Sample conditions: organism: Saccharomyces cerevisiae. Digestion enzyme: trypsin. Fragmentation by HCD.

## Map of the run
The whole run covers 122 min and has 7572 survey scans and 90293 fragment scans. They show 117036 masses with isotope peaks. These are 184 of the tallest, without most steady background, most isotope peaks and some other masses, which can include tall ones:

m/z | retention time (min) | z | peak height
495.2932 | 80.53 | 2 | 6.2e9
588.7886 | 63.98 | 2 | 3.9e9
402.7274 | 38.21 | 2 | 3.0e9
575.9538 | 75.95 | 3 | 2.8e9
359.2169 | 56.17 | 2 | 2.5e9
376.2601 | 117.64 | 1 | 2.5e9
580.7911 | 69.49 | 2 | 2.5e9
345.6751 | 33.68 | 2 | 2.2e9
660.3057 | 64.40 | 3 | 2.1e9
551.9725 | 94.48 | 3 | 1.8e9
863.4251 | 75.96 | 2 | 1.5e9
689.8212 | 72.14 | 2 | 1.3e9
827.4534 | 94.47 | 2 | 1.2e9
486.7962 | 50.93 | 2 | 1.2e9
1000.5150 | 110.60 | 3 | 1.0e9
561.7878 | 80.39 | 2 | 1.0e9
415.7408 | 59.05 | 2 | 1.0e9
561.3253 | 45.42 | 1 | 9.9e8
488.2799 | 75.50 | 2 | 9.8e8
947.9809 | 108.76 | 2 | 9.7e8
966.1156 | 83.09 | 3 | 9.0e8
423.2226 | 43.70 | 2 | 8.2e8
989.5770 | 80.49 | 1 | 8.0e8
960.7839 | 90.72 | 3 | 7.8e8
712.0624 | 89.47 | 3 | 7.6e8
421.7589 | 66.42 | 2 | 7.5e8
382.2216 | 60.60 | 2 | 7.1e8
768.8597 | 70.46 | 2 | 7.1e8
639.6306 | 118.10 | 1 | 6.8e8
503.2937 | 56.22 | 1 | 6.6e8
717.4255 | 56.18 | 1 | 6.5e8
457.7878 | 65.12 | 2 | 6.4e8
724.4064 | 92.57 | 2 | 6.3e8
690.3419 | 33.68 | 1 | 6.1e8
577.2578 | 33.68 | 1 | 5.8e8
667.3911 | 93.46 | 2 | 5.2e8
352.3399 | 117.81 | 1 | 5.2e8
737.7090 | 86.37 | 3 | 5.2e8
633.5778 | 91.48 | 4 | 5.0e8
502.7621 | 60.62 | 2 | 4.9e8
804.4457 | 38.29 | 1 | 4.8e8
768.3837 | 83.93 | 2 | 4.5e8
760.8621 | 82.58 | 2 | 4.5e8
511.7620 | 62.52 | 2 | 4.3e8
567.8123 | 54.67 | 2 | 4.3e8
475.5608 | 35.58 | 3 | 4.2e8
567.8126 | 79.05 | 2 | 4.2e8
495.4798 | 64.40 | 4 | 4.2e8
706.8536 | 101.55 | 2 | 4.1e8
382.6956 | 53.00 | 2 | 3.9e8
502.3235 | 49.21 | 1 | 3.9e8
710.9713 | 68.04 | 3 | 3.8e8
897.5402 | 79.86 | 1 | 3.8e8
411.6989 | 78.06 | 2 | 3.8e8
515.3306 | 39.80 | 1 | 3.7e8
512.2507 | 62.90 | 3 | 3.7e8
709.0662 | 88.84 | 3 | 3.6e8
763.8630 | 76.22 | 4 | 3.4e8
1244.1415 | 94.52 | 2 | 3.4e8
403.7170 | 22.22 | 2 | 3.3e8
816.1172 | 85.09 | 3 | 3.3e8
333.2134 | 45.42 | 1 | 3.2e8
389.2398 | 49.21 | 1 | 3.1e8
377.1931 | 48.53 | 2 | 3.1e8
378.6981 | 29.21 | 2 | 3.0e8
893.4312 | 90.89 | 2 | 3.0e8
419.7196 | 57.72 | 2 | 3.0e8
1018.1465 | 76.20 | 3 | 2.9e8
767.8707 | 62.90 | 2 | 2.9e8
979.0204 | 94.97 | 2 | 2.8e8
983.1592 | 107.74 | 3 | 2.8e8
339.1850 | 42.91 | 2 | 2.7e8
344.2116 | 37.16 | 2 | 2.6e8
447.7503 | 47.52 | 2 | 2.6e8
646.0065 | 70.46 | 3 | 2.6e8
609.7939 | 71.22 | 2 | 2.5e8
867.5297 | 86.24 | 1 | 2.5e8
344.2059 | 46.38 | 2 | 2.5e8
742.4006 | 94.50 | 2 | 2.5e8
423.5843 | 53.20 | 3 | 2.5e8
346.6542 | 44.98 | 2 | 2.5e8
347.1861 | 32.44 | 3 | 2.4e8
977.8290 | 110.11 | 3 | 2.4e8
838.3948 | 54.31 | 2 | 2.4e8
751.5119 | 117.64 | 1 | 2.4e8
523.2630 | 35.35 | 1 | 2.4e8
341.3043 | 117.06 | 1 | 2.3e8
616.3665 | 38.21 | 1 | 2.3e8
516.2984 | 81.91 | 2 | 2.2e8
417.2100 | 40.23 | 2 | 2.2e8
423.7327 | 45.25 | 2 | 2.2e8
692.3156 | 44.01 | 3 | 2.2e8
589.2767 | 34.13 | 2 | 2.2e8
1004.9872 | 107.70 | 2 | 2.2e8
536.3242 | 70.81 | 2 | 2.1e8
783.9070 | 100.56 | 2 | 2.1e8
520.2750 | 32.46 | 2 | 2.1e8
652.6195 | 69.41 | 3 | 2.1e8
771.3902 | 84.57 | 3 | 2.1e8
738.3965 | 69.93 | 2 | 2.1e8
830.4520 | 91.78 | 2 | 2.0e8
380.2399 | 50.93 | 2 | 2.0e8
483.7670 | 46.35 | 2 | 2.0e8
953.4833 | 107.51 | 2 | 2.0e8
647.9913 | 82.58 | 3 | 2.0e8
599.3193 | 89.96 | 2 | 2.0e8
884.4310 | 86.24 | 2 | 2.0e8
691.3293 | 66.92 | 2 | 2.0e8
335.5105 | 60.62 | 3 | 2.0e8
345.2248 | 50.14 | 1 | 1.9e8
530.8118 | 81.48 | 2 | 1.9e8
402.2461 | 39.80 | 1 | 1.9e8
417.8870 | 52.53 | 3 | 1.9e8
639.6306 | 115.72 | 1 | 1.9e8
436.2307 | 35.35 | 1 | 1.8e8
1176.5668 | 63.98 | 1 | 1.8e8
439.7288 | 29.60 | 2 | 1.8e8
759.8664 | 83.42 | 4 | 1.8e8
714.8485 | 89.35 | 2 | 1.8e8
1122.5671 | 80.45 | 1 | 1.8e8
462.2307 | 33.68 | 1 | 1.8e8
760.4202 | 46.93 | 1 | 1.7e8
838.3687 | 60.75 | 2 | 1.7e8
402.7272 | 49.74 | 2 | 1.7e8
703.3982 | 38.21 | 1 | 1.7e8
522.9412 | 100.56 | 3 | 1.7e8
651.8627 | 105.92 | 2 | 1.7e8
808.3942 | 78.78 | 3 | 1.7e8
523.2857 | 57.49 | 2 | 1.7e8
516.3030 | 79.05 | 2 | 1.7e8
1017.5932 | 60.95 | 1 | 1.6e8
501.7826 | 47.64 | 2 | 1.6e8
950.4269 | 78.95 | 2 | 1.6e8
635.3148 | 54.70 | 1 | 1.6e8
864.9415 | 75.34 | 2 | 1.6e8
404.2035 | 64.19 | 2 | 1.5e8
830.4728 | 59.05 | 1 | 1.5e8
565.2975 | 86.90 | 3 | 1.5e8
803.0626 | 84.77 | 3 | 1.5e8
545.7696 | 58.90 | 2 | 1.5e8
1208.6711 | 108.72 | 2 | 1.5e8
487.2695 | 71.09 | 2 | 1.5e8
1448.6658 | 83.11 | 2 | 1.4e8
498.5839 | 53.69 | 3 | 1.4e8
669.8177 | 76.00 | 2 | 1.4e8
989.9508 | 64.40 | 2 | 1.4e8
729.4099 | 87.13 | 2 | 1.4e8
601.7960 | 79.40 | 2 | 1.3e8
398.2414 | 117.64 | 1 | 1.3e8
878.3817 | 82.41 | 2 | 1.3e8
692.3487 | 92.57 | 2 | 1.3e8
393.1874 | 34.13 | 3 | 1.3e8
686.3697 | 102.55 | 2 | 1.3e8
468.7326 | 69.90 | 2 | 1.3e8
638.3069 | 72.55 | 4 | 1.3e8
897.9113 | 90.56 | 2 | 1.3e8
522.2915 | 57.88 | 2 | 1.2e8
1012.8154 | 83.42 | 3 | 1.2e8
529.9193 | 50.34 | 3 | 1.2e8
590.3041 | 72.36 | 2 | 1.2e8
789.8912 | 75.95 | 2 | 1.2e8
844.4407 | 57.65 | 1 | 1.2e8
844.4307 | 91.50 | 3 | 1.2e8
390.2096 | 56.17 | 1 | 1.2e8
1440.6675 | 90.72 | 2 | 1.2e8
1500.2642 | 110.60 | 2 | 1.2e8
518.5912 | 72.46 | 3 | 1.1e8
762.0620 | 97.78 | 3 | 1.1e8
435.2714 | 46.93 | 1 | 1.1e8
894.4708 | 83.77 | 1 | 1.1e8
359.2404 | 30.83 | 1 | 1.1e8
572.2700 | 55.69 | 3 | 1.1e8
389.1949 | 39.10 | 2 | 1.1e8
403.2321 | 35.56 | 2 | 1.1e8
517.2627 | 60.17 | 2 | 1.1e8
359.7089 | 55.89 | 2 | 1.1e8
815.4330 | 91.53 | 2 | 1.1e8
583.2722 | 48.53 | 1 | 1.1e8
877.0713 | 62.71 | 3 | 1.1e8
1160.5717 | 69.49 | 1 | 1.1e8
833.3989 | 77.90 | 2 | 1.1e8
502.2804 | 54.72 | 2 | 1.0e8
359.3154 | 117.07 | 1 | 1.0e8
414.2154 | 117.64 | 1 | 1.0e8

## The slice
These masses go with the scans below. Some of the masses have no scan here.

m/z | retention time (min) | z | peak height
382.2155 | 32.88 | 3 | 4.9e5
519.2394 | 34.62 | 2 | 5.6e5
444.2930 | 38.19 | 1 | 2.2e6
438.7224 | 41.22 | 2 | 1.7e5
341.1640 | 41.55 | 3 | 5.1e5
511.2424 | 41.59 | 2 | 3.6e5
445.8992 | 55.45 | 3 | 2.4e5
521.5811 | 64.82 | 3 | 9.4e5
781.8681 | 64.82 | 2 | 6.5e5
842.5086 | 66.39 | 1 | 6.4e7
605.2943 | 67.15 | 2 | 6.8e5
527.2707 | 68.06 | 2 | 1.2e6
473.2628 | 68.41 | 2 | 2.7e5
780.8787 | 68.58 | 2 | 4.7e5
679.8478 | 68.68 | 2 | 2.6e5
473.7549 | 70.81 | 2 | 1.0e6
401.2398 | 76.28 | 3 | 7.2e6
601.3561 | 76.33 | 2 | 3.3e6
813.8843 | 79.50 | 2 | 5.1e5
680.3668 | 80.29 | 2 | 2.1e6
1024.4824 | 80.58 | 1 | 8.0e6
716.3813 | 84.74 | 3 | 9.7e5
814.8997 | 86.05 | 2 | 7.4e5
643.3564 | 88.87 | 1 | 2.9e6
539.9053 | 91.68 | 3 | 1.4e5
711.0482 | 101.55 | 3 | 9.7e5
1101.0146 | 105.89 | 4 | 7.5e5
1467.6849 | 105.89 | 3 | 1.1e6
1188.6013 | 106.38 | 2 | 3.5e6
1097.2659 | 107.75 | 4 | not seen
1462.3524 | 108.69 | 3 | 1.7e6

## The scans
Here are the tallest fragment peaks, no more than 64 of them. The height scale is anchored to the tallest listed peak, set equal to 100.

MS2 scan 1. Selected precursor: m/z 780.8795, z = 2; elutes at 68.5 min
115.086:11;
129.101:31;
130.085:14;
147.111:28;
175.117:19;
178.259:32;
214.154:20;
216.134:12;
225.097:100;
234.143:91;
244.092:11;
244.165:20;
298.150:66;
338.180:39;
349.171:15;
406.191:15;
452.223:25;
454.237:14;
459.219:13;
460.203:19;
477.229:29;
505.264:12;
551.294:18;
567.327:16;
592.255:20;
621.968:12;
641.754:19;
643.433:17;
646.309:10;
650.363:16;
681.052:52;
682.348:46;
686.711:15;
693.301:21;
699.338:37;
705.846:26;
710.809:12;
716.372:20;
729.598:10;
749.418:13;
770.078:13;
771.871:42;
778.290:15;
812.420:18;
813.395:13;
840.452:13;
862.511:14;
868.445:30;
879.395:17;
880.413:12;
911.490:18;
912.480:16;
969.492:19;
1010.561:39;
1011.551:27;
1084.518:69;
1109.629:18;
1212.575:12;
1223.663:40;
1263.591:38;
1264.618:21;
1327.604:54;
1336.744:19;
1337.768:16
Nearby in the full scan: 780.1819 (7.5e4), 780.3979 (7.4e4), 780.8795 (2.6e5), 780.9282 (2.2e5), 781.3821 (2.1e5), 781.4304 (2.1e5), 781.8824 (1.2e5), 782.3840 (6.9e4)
Marked peaks:
* 129.101 = y1-H2O+
* 130.085 = y1-NH3+
* 147.111 = y1+
* 216.134 = y2-H2O+
* 234.143 = y2+
* 244.092 = int. DQ
* 298.150 = b2+
* 349.171 = y3+
* 454.237 = b4+
* 459.219 = y4-H2O+
* 460.203 = y4-NH3+
* 477.229 = y4+
* 567.327 = b5+
* 592.255 = y5+
* 682.348 = b6+
* 693.301 = y6+
* 771.871 = parent-H2O++
* 840.452 = a8+
* 868.445 = b8+
* 879.395 = y8+
* 969.492 = b9+
* 1084.518 = b10+
* 1212.575 = b11+
* 1263.591 = y12+
* 1327.604 = b12+
Peptide candidates: {"[Delta:H(2)C(2)]-RDGVLDSVTDQDSK": 0.75}

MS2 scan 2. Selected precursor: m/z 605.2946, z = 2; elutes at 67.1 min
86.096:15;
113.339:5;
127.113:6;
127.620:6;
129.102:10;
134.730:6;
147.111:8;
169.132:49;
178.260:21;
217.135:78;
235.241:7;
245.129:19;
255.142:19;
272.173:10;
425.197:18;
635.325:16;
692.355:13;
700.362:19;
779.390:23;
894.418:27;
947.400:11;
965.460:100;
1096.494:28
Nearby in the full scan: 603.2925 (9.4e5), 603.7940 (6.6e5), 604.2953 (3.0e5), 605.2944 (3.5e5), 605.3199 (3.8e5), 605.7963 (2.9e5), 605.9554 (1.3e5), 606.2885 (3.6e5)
Marked peaks:
* 86.096 = immonium L/I
* 129.102 = y1-H2O+
* 147.111 = y1+
* 217.135 = a2+
* 245.129 = b2+
* 425.197 = y3+
* 635.325 = y5+
* 692.355 = y6+
* 779.390 = y7+
* 894.418 = y8+
* 965.460 = y9+
* 1096.494 = y10+
Peptide candidates: {"IMADSGPIYDK": 0.99}

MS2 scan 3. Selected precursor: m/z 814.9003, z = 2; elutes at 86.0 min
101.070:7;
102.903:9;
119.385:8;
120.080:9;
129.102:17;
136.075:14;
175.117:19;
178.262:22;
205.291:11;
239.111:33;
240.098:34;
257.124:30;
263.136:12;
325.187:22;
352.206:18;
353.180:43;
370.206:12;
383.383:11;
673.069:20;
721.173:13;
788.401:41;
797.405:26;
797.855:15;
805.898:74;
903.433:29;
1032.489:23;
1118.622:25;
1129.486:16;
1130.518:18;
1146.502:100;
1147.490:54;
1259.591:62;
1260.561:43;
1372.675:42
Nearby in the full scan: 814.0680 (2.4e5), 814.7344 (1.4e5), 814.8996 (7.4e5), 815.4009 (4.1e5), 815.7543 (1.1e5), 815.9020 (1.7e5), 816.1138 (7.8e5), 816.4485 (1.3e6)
Marked peaks:
* 101.070 = a1+
* 136.075 = immonium Y
* 175.117 = y1+
* 239.111 = b2-H2O+
* 240.098 = b2-NH3+
* 257.124 = b2+
* 353.180 = b3-NH3+
* 370.206 = b3+
* 788.401 = y6+
* 805.898 = parent-H2O++
* 903.433 = y7+
* 1129.486 = y9-NH3+
* 1146.502 = y9+
* 1259.591 = y10+
* 1372.675 = y11+
Peptide candidates: {"QQIINEDYSSYLR": 0.99}

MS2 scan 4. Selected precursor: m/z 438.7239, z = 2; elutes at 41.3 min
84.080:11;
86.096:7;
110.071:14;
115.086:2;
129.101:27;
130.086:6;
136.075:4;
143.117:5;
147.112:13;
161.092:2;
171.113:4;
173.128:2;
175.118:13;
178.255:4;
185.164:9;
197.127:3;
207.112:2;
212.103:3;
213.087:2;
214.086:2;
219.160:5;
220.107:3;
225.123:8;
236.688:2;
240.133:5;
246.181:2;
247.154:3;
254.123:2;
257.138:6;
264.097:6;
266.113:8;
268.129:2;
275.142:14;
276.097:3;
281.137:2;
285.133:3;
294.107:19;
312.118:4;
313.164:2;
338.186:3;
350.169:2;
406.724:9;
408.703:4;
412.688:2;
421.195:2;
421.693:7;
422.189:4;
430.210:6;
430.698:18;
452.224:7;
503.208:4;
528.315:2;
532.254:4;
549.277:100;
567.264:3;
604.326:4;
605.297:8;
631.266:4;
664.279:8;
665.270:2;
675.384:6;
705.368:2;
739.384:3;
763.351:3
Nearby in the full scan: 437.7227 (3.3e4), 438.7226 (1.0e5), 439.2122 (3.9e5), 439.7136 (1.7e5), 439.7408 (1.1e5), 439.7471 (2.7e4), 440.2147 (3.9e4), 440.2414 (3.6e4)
Marked peaks:
* 84.080 = immonium K-NH3
* 110.071 = immonium H
* 129.101 = y1-H2O+
* 130.086 = y1-NH3+
* 147.112 = y1+
* 246.181 = y2+
* 257.138 = a2+
* 285.133 = b2+
* 406.724 = parent-CH4SO++
* 430.210 = parent-NH3++
* 503.208 = b4+
* 528.315 = y5-CH4SO+
* 567.264 = b5-CH4SO+
* 631.266 = b5+
* 675.384 = y6-CH4SO+
* 739.384 = y6+
Peptide candidates: {"HFM[Oxidation]AQVK": 0.90}

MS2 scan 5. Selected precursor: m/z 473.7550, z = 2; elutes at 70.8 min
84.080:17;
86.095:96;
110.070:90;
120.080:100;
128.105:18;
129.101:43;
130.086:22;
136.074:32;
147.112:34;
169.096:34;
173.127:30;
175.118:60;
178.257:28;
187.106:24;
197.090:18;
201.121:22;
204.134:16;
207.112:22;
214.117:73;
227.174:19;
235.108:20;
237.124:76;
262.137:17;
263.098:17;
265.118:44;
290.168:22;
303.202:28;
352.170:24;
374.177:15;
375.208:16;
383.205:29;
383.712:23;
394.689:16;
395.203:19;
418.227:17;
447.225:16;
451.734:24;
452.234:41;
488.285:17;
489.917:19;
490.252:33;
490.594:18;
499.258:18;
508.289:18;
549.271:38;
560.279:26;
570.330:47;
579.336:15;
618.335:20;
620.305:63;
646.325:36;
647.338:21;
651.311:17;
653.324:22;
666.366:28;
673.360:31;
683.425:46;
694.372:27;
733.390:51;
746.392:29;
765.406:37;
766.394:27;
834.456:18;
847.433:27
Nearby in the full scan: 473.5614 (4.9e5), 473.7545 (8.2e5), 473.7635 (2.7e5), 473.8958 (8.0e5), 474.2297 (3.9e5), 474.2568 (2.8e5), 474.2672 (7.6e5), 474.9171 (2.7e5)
Marked peaks:
* 84.080 = immonium K-NH3
* 86.095 = immonium L/I
* 129.101 = y1-H2O+
* 130.086 = y1-NH3+
* 147.112 = y1+
* 187.106 = y2-NH3+
* 197.090 = b2-NH3+
* 204.134 = y2+
* 214.117 = b2+
* 303.202 = y3+
* 418.227 = y4+
* 549.271 = y5+
* 620.305 = y6+
* 733.390 = y7+
* 847.433 = y8+
Peptide candidates: {"VNLAMN[Deamidated]VGK": 0.99}

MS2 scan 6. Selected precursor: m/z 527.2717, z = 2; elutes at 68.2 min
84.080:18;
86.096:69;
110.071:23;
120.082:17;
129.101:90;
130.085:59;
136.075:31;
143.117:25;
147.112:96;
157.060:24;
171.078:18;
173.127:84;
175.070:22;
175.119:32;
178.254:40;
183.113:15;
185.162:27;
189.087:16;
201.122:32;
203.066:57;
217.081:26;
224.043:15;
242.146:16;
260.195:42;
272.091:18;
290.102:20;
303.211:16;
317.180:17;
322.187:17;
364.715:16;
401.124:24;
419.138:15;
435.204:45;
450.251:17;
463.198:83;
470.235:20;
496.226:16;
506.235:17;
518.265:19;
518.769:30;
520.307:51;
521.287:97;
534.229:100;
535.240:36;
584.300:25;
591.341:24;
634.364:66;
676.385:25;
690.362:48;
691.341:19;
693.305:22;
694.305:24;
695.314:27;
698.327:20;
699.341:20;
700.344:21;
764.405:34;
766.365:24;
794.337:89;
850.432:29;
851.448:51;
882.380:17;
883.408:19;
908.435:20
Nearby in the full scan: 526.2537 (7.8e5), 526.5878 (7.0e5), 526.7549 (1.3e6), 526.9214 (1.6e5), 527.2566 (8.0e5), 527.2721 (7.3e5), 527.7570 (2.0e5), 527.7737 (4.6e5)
Marked peaks:
* 84.080 = immonium K-NH3
* 86.096 = immonium L/I
* 110.071 = immonium H
* 129.101 = y1-H2O+
* 130.085 = y1-NH3+
* 136.075 = immonium Y
* 147.112 = y1+
* 183.113 = a2+
* 260.195 = y2+
* 364.715 = y6++
* 463.198 = b4+
* 506.235 = a5+
* 518.265 = parent-H2O++
* 520.307 = y4+
* 534.229 = b5+
* 591.341 = y5+
* 794.337 = b7+
Peptide candidates: {"[Gln->pyro-Glu]-QVDHAPYLK": 0.95}

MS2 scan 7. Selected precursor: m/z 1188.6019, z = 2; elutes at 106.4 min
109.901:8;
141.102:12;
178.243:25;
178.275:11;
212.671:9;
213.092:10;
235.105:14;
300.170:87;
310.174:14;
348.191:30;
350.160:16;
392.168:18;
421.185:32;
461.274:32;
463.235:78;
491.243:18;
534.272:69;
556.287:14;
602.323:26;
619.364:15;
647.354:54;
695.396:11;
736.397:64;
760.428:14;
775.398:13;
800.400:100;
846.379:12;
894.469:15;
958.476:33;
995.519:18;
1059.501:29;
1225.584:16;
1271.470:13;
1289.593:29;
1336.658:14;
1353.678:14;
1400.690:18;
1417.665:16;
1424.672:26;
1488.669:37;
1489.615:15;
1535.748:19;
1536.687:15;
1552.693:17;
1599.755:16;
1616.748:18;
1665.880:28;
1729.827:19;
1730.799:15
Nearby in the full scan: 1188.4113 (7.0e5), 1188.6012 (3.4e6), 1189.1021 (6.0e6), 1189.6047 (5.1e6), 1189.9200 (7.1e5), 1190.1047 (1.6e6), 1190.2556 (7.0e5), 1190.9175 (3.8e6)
Marked peaks:
* 235.105 = int. YA
* 300.170 = b2+
* 310.174 = y2+
* 348.191 = int. YAI
* 421.185 = int. WYA
* 461.274 = int. YAIL
* 463.235 = b3+
* 534.272 = b4+
* 556.287 = y4+
* 647.354 = b5+
* 736.397 = y6-CH4SO+
* 760.428 = b6+
* 800.400 = y6+
* 894.469 = y8-CH4SO+
* 958.476 = y8+
* 995.519 = y9-CH4SO+
* 1059.501 = y9+
* 1289.593 = y11+
* 1417.665 = y12+
* 1599.755 = y14-NH3+
* 1616.748 = y14+
* 1729.827 = y15+
Peptide candidates: {"LWYAILQAQTETGTPFM[Oxidation]VYK": 0.99}

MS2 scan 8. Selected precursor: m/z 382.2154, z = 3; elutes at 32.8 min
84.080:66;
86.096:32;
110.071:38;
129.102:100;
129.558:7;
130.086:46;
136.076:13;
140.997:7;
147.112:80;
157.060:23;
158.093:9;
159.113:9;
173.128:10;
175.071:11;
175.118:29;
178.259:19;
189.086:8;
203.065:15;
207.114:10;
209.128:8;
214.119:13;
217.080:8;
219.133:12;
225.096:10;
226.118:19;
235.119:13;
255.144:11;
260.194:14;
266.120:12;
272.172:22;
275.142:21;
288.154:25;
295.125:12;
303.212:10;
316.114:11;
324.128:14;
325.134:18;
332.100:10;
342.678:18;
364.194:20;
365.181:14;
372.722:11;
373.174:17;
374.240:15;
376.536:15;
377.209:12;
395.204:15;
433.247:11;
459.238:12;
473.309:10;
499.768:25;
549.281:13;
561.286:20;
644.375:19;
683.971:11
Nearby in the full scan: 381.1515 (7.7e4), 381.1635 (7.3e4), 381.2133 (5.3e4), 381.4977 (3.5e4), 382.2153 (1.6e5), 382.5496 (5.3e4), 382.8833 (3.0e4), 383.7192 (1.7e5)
Marked peaks:
* 84.080 = immonium K-NH3
* 86.096 = immonium L/I
* 129.102 = y1-H2O+
* 130.086 = y1-NH3+
* 147.112 = y1+
* 260.194 = y2+
* 373.174 = b3+
* 374.240 = y3+
* 376.536 = parent-NH3+++
* 473.309 = y4+
* 499.768 = b9++
* 644.375 = y6+
Peptide candidates: {"KEDKGNVNLK": 0.99}

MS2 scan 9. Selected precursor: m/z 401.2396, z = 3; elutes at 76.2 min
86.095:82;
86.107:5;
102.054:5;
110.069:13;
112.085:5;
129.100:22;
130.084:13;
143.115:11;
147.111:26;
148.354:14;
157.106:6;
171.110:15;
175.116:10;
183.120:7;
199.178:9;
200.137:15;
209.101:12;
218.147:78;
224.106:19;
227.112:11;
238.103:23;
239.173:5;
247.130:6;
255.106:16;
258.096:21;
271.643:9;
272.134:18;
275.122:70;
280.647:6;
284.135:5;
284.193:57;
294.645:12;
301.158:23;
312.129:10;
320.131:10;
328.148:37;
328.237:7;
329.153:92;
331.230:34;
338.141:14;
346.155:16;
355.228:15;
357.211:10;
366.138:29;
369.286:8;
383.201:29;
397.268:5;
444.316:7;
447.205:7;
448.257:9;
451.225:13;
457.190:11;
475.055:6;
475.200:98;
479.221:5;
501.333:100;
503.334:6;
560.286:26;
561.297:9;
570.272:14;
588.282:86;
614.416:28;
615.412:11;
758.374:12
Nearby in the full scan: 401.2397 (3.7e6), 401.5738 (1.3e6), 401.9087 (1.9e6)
Marked peaks:
* 86.095 = immonium L/I
* 102.054 = immonium E
* 110.069 = immonium H
* 129.100 = y1-H2O+
* 130.084 = y1-NH3+
* 143.115 = int. LG-CO
* 147.111 = y1+
* 171.110 = int. LG
* 200.137 = y2-H2O+
* 209.101 = int. HA
* 218.147 = y2+
* 238.103 = b4++
* 247.130 = a2+
* 275.122 = b2+
* 284.193 = int. LLG
* 294.645 = b5++
* 320.131 = int. HAE-H2O
* 328.148 = b3-H2O+
* 331.230 = y3+
* 338.141 = int. HAE
* 346.155 = b3+
* 355.228 = int. GLIA
* 444.316 = y4+
* 447.205 = a4+
* 451.225 = int. HAEL
* 457.190 = b4-H2O+
* 475.200 = b4+
* 501.333 = y5+
* 560.286 = a5+
* 570.272 = b5-H2O+
* 588.282 = b5+
* 614.416 = y6+
Peptide candidates: {"HHAELLGLIAK": 0.99}

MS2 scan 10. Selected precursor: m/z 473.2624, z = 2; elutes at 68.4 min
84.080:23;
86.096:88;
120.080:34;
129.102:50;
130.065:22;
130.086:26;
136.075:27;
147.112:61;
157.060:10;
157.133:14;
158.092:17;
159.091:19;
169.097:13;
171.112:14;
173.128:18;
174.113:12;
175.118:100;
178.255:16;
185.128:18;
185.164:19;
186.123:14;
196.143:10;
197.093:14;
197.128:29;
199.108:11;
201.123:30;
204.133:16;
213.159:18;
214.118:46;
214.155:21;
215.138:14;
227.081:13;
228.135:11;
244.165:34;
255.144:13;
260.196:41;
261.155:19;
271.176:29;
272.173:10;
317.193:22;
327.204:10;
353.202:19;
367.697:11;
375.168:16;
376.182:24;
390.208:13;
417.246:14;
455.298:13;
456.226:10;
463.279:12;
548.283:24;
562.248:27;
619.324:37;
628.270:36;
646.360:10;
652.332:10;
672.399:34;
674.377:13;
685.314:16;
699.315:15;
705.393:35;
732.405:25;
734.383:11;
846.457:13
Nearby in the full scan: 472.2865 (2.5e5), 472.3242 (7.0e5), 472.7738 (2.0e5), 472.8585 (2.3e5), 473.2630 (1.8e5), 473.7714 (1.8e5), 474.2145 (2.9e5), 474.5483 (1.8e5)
Against scan 5, this peptide measures about 0.99 Da lighter. The peaks in common include that scan's b2+, y1+ and y2+. Shifted by that mass: that scan's y4+ to 417.246, y5+ to 548.283, y6+ to 619.324, y7+ to 732.405, y8+ to 846.457.
Marked peaks:
* 84.080 = immonium K-NH3
* 86.096 = immonium L/I
* 129.102 = y1-H2O+
* 130.086 = y1-NH3+
* 147.112 = y1+
* 186.123 = a2+
* 197.093 = b2-NH3+
* 204.133 = y2+
* 214.118 = b2+
* 327.204 = b3+
* 417.246 = y4+
* 548.283 = y5+
* 619.324 = y6+
* 732.405 = y7+
* 846.457 = y8+
Peptide candidates: {"VNLAMNVGK": 0.99}

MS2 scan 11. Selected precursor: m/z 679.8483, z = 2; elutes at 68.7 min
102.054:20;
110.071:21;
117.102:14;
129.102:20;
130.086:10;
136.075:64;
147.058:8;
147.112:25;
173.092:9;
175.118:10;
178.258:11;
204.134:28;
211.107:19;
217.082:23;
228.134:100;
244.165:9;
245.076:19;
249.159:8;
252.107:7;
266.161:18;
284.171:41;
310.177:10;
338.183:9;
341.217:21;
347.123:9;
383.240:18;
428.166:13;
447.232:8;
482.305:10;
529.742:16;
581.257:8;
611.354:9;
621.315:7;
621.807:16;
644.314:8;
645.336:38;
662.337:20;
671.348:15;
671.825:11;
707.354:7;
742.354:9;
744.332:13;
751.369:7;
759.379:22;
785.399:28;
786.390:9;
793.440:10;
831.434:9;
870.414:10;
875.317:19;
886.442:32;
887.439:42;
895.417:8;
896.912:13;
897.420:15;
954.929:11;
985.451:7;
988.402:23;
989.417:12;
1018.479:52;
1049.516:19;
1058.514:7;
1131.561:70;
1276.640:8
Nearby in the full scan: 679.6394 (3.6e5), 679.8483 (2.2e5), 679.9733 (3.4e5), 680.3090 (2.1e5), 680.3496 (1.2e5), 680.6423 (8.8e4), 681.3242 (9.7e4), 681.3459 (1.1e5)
Marked peaks:
* 110.071 = immonium H
* 129.102 = y1-H2O+
* 130.086 = y1-NH3+
* 136.075 = immonium Y
* 147.112 = y1+
* 211.107 = b2-NH3+
* 228.134 = b2+
* 310.177 = y2+
* 341.217 = b3+
* 447.232 = y3+
* 621.315 = y10-H2O++
* 621.807 = y10-NH3++
* 645.336 = y5+
* 742.354 = y6-NH3+
* 759.379 = y6+
* 870.414 = y7-NH3+
* 887.439 = y7+
* 1018.479 = y8+
* 1049.516 = b9+
* 1131.561 = y9+
Peptide candidates: {"VQIMQNPTHYK": 0.99}

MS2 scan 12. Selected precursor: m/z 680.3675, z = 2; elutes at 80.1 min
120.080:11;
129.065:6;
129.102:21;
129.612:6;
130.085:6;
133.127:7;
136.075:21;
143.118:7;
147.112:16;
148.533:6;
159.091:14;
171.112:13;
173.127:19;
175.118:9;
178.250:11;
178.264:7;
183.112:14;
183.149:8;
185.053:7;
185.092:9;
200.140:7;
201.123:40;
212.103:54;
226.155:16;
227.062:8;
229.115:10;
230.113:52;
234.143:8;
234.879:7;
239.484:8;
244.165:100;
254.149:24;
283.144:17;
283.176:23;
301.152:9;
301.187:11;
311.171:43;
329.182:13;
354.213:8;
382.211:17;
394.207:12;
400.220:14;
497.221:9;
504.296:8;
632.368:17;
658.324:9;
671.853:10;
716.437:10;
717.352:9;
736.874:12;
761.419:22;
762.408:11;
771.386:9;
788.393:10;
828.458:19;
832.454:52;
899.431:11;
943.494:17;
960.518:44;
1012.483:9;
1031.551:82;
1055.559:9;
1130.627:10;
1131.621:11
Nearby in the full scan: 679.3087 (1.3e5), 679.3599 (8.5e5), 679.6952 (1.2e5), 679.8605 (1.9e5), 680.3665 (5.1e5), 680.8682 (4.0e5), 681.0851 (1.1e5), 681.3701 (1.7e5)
Marked peaks:
* 120.080 = immonium F
* 129.065 = b2+
* 129.102 = y1-H2O+
* 130.085 = y1-NH3+
* 143.118 = int. VA-CO
* 147.112 = y1+
* 171.112 = int. VA
* 173.127 = int. TV-CO
* 183.112 = int. TV-H2O
* 201.123 = int. TV
* 212.103 = b3-H2O+
* 226.155 = y2-H2O+
* 230.113 = b3+
* 244.165 = y2+
* 301.187 = a4+
* 311.171 = b4-H2O+
* 329.182 = b4+
* 382.211 = b5-H2O+
* 400.220 = b5+
* 632.368 = y6+
* 671.853 = parent-NH3++
* 761.419 = y7+
* 832.454 = y8+
* 943.494 = y9-NH3+
* 960.518 = y9+
* 1031.551 = y10+
* 1130.627 = y11+
* 1131.621 = y11+ M+1
Peptide candidates: {"GATVAQAEAFGIPK": 0.99}

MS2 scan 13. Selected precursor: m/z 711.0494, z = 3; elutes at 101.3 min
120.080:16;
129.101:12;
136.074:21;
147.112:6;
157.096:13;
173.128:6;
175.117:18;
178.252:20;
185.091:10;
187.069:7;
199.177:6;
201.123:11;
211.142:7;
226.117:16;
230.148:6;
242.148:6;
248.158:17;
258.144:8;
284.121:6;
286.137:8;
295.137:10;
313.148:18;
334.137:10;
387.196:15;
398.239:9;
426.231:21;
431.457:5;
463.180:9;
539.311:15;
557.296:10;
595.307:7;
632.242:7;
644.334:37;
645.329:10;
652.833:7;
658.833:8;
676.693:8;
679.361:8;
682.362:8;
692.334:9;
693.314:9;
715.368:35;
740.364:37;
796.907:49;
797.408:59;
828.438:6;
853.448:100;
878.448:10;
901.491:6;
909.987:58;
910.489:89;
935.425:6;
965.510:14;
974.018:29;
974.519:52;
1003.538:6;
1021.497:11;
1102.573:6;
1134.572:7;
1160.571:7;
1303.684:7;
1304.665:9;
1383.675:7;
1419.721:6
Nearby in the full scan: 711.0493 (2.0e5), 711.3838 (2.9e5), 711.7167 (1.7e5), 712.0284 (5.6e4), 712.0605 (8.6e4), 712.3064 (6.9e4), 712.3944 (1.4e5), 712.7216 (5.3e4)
Marked peaks: none
Peptide candidates: no reliable match

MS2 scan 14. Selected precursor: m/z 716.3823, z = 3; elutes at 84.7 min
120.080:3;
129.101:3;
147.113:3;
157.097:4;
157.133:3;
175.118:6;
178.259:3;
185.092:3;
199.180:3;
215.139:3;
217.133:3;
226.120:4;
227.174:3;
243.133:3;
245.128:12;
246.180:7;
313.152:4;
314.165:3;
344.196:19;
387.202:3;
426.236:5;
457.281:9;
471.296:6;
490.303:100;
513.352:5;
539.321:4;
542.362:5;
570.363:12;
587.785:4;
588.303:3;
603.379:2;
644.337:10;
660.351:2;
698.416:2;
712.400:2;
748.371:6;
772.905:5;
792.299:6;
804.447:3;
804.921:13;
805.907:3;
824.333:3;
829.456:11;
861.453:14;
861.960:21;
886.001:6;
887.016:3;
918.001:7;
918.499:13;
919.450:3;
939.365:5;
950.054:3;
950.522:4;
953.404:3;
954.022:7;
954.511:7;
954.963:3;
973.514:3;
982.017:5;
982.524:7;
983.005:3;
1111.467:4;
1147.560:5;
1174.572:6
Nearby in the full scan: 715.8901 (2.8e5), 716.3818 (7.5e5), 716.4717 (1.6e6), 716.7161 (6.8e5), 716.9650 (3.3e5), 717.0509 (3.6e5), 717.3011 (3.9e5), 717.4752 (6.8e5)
Marked peaks: none
Peptide candidates: not identified

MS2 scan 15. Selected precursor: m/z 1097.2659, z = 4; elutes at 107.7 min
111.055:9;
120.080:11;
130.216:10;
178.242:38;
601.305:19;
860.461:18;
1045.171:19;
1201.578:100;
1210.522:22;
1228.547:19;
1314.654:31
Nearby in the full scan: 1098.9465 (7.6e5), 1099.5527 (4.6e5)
Marked peaks:
* 601.305 = y10++
* 860.461 = y7+
* 1201.578 = y10+
* 1210.522 = b11-H2O+
* 1228.547 = b11+
* 1314.654 = y11+
Peptide candidates: {"ETVHESNSGWTPVYVTDNLATM[Oxidation]SIQYMLPEDDSAIIWR via the M+1 peak": 0.30, "ETVHESNSGWTPVYVTDNLATMSIQYM[Oxidation]LPEDDSAIIWR via the M+1 peak": 0.30}
Localization is not certain.

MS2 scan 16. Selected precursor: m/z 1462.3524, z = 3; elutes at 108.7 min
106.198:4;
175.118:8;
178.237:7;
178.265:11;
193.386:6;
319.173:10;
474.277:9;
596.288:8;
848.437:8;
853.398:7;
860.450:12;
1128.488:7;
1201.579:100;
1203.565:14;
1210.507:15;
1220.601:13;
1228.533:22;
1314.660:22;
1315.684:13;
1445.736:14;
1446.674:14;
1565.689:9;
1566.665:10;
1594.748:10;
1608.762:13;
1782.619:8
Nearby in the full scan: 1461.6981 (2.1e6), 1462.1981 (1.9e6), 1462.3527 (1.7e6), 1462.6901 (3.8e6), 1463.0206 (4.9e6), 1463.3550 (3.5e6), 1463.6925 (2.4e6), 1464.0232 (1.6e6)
Marked peaks:
* 175.118 = y1+
* 474.277 = y3+
* 860.450 = y7+
* 1201.579 = y10+
* 1210.507 = b11-H2O+
* 1228.533 = b11+
* 1314.660 = y11+
* 1608.762 = y13+
Peptide candidates: {"ETVHESNSGWTPVYVTDNLATM[Oxidation]SIQYMLPEDDSAIIWR": 0.55}

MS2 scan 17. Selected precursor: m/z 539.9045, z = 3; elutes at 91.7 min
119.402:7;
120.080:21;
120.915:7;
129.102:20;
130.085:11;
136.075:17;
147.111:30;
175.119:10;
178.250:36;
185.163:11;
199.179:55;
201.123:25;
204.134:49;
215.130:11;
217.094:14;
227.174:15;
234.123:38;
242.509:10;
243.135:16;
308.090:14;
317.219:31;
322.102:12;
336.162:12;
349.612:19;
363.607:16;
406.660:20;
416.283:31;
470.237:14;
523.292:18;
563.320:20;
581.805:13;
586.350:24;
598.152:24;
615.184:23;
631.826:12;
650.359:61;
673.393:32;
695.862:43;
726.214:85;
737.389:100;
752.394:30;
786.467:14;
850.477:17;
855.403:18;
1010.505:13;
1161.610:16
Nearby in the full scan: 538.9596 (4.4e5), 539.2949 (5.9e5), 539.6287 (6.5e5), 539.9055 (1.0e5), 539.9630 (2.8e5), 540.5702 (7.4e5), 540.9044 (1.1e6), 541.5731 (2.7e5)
Marked peaks: none
Peptide candidates: unknown

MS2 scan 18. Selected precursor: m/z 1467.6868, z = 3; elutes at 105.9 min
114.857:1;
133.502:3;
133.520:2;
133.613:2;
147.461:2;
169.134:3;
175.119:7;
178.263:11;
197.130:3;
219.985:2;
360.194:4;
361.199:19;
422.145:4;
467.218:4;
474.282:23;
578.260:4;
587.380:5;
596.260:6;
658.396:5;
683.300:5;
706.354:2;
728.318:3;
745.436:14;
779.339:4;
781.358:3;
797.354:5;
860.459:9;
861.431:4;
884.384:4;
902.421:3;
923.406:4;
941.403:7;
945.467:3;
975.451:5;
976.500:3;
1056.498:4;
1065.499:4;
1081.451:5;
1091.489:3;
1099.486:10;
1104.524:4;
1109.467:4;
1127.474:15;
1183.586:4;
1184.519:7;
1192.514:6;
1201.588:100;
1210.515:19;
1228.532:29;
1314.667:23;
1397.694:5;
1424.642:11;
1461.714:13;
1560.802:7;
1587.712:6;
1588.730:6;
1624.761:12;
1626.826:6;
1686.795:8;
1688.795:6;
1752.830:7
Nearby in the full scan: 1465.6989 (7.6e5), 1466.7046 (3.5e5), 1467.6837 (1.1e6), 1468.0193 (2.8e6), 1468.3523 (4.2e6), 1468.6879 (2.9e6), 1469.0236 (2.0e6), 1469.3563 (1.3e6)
Marked peaks:
* 169.134 = int. PV-CO
* 175.119 = y1+
* 197.130 = int. PV
* 360.194 = int. PVY
* 361.199 = y2+
* 467.218 = b4+
* 474.282 = y3+
* 578.260 = b5-H2O+
* 596.260 = b5+
* 658.396 = y5+
* 683.300 = b6+
* 745.436 = y6+
* 779.339 = b7-H2O+
* 797.354 = b7+
* 860.459 = y7+
* 884.384 = b8+
* 941.403 = b9+
* 1056.498 = b19-H2O++
* 1065.499 = b19++
* 1099.486 = a10+
* 1104.524 = y9+
* 1109.467 = b10-H2O+
* 1127.474 = b10+
* 1183.586 = y10-H2O+
* 1201.588 = y10+
* 1210.515 = b11-H2O+
* 1228.532 = b11+
* 1314.667 = y11+
* 1424.642 = b13+
* 1461.714 = y12+
* 1587.712 = b14+
* 1624.761 = y13+
* 1686.795 = b15+
* 1752.830 = y14+
Peptide candidates: {"ETVHESNSGWTPVYVTDNLATM[Oxidation]SIQYM[Oxidation]LPEDDSAIIWR": 0.99}

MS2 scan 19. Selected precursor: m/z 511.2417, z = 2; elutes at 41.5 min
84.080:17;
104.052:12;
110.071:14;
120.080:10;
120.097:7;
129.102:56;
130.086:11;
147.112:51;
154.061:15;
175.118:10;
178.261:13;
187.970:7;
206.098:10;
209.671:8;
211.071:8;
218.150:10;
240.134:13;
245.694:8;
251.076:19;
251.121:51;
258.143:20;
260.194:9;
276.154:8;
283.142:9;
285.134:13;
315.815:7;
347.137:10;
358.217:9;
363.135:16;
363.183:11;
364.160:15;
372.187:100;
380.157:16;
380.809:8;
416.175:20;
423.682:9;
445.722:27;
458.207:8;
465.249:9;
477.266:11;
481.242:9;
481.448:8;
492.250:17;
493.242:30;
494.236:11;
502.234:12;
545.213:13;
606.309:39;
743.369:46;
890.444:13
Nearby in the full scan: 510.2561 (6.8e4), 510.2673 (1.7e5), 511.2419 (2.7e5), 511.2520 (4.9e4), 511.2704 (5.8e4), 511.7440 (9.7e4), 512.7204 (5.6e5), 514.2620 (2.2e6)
Marked peaks:
* 84.080 = immonium K-NH3
* 104.052 = immonium M
* 110.071 = immonium H
* 120.080 = immonium F
* 129.102 = y1-H2O+
* 130.086 = y1-NH3+
* 147.112 = y1+
* 251.121 = a2+
* 258.143 = y2-NH3+
* 285.134 = int. FH
* 363.183 = y6-H2O++
* 372.187 = y6++
* 416.175 = b3+
* 445.722 = y7++
* 477.266 = y4+
* 502.234 = parent-H2O++
* 545.213 = b4+
* 606.309 = y5+
* 743.369 = y6+
* 890.444 = y7+
Peptide candidates: {"MFHETTQK": 0.99}

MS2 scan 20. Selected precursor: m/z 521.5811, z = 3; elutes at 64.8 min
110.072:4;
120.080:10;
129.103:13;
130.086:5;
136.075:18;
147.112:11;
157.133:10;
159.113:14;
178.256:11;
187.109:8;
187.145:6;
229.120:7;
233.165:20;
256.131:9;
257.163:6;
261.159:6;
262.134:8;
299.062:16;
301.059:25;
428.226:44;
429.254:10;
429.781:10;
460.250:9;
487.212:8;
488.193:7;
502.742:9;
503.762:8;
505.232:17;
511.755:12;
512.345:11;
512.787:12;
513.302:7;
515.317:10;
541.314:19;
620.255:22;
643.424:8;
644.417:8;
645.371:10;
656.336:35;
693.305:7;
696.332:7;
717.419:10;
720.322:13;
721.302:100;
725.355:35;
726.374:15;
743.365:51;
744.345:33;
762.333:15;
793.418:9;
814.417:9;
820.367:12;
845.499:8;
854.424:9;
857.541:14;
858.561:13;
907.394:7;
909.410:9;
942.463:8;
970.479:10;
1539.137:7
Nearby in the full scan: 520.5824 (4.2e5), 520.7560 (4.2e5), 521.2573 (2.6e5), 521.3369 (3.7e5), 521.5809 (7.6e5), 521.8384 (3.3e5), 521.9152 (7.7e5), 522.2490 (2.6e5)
Marked peaks:
* 129.103 = y1-H2O+
* 130.086 = y1-NH3+
* 147.112 = y1+
* 159.113 = int. SV-CO
* 187.109 = int. SV
* 229.120 = int. LD
* 428.226 = b4+
* 487.212 = y4-H2O+
* 488.193 = y4-NH3+
* 505.232 = y4+
* 541.314 = b5+
* 620.255 = y5+
* 656.336 = b6+
* 721.302 = y6+
* 725.355 = b7-H2O+
* 743.365 = b7+
* 820.367 = y7+
* 907.394 = y8+
Peptide candidates: {"RDGVLDSVTDQDS[Formyl]K": 0.90}

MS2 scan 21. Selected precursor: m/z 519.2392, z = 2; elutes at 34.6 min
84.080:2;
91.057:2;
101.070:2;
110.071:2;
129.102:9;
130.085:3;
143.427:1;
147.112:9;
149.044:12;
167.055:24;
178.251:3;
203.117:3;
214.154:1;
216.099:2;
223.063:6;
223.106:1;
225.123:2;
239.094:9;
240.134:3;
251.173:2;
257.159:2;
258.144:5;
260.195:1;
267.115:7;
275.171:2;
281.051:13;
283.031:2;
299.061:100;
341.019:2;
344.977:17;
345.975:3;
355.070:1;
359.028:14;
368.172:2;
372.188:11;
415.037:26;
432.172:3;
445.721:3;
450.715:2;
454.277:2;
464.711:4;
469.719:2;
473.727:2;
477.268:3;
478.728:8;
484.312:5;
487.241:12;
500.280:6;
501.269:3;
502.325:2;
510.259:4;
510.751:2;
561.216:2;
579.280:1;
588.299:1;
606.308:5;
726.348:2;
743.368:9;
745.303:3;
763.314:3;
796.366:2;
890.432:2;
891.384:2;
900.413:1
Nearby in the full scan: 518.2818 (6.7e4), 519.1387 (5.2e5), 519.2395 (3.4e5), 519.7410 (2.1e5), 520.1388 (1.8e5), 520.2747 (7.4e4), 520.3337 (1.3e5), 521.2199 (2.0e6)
Relative to scan 19, this peptide measures about 16.00 Da heavier. Shared peaks include that scan's y1+, y4+, y5+, y6+, y6++, y7+ and y7++. Shifted by that mass: scan 19's b3+ to 432.172, b4+ to 561.216.
Marked peaks:
* 84.080 = immonium K-NH3
* 101.070 = immonium Q
* 110.071 = immonium H
* 129.102 = y1-H2O+
* 130.085 = y1-NH3+
* 147.112 = y1+
* 257.159 = y2-H2O+
* 258.144 = y2-NH3+
* 267.115 = a2+
* 275.171 = y2+
* 368.172 = b3-CH4SO+
* 372.188 = y6++
* 432.172 = b3+
* 445.721 = y7++
* 477.268 = y4+
* 487.241 = parent-CH4SO++
* 561.216 = b4+
* 588.299 = y5-H2O+
* 606.308 = y5+
* 726.348 = y6-NH3+
* 743.368 = y6+
* 745.303 = b6-H2O+
* 763.314 = b6+
* 890.432 = y7+
* 891.384 = b7+
Peptide candidates: {"M[Oxidation]FHETTQK": 0.99}

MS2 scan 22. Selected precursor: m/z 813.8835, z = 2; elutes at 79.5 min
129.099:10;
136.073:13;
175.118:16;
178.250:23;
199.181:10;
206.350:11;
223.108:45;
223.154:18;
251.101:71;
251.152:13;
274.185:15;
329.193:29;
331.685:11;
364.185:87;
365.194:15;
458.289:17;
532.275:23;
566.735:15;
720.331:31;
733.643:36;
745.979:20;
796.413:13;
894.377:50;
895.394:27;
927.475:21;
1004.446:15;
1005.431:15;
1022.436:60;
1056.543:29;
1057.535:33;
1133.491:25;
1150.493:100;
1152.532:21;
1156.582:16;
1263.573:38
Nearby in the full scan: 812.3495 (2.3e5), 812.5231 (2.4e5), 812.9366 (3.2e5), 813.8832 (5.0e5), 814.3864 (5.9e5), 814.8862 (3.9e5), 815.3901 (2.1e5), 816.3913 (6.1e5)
Marked peaks:
* 175.118 = y1+
* 223.108 = a2+
* 251.101 = b2+
* 274.185 = y2+
* 364.185 = b3+
* 532.275 = y4+
* 720.331 = y6+
* 894.377 = y7+
* 1022.436 = y8+
* 1150.493 = y9+
* 1263.573 = y10+
Peptide candidates: {"SYLIQQC[+71.0371]GMEEVR": 0.90}

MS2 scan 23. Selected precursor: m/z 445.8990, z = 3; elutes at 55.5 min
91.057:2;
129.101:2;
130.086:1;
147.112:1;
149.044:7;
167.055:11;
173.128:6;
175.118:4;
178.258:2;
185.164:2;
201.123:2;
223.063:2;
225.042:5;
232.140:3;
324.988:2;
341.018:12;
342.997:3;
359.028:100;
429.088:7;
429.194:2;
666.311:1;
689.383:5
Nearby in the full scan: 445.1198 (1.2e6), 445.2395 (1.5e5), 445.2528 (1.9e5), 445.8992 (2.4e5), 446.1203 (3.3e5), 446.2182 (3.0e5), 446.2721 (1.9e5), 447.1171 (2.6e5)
Marked peaks:
* 129.101 = y1-H2O+
* 130.086 = y1-NH3+
* 147.112 = y1+
* 185.164 = a2+
* 666.311 = y5+
Peptide candidates: {"LVAADSIEDM[Oxidation]KK": 0.60}

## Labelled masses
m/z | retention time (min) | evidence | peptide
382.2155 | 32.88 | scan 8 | KEDKGNVNLK
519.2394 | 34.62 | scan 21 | M[Oxidation]FHETTQK
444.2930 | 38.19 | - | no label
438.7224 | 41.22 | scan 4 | HFM[Oxidation]AQVK
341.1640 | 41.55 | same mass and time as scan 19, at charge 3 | MFHETTQK
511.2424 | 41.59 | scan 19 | MFHETTQK
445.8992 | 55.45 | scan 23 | LVAADSIEDM[Oxidation]KK (uncertain)
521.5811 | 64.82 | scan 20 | RDGVLDSVTDQDS[Formyl]K
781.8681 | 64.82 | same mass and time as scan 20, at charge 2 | RDGVLDSVTDQDS[Formyl]K
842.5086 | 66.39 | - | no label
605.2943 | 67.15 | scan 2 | IMADSGPIYDK
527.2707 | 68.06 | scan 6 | [Gln->pyro-Glu]-QVDHAPYLK
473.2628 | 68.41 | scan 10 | VNLAMNVGK
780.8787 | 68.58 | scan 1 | [Delta:H(2)C(2)]-RDGVLDSVTDQDSK (uncertain)
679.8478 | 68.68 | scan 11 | VQIMQNPTHYK
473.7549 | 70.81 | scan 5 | VNLAMN[Deamidated]VGK
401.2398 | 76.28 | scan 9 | HHAELLGLIAK
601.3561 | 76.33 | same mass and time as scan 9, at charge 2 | HHAELLGLIAK
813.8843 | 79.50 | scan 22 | SYLIQQC[+71.0371]GMEEVR
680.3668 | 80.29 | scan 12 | GATVAQAEAFGIPK
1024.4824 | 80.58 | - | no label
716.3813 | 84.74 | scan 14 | no label
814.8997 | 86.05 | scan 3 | QQIINEDYSSYLR
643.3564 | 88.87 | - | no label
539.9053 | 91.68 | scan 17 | no label
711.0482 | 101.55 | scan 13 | no label
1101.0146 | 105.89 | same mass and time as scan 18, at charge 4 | ETVHESNSGWTPVYVTDNLATM[Oxidation]SIQYM[Oxidation]LPEDDSAIIWR
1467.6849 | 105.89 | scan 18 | ETVHESNSGWTPVYVTDNLATM[Oxidation]SIQYM[Oxidation]LPEDDSAIIWR
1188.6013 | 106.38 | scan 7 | LWYAILQAQTETGTPFM[Oxidation]VYK
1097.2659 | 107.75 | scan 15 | ETVHESNSGWTPVYVTDNLATM[Oxidation]SIQYMLPEDDSAIIWR via the M+1 peak (only a guess)
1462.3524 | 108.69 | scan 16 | ETVHESNSGWTPVYVTDNLATM[Oxidation]SIQYMLPEDDSAIIWR (uncertain)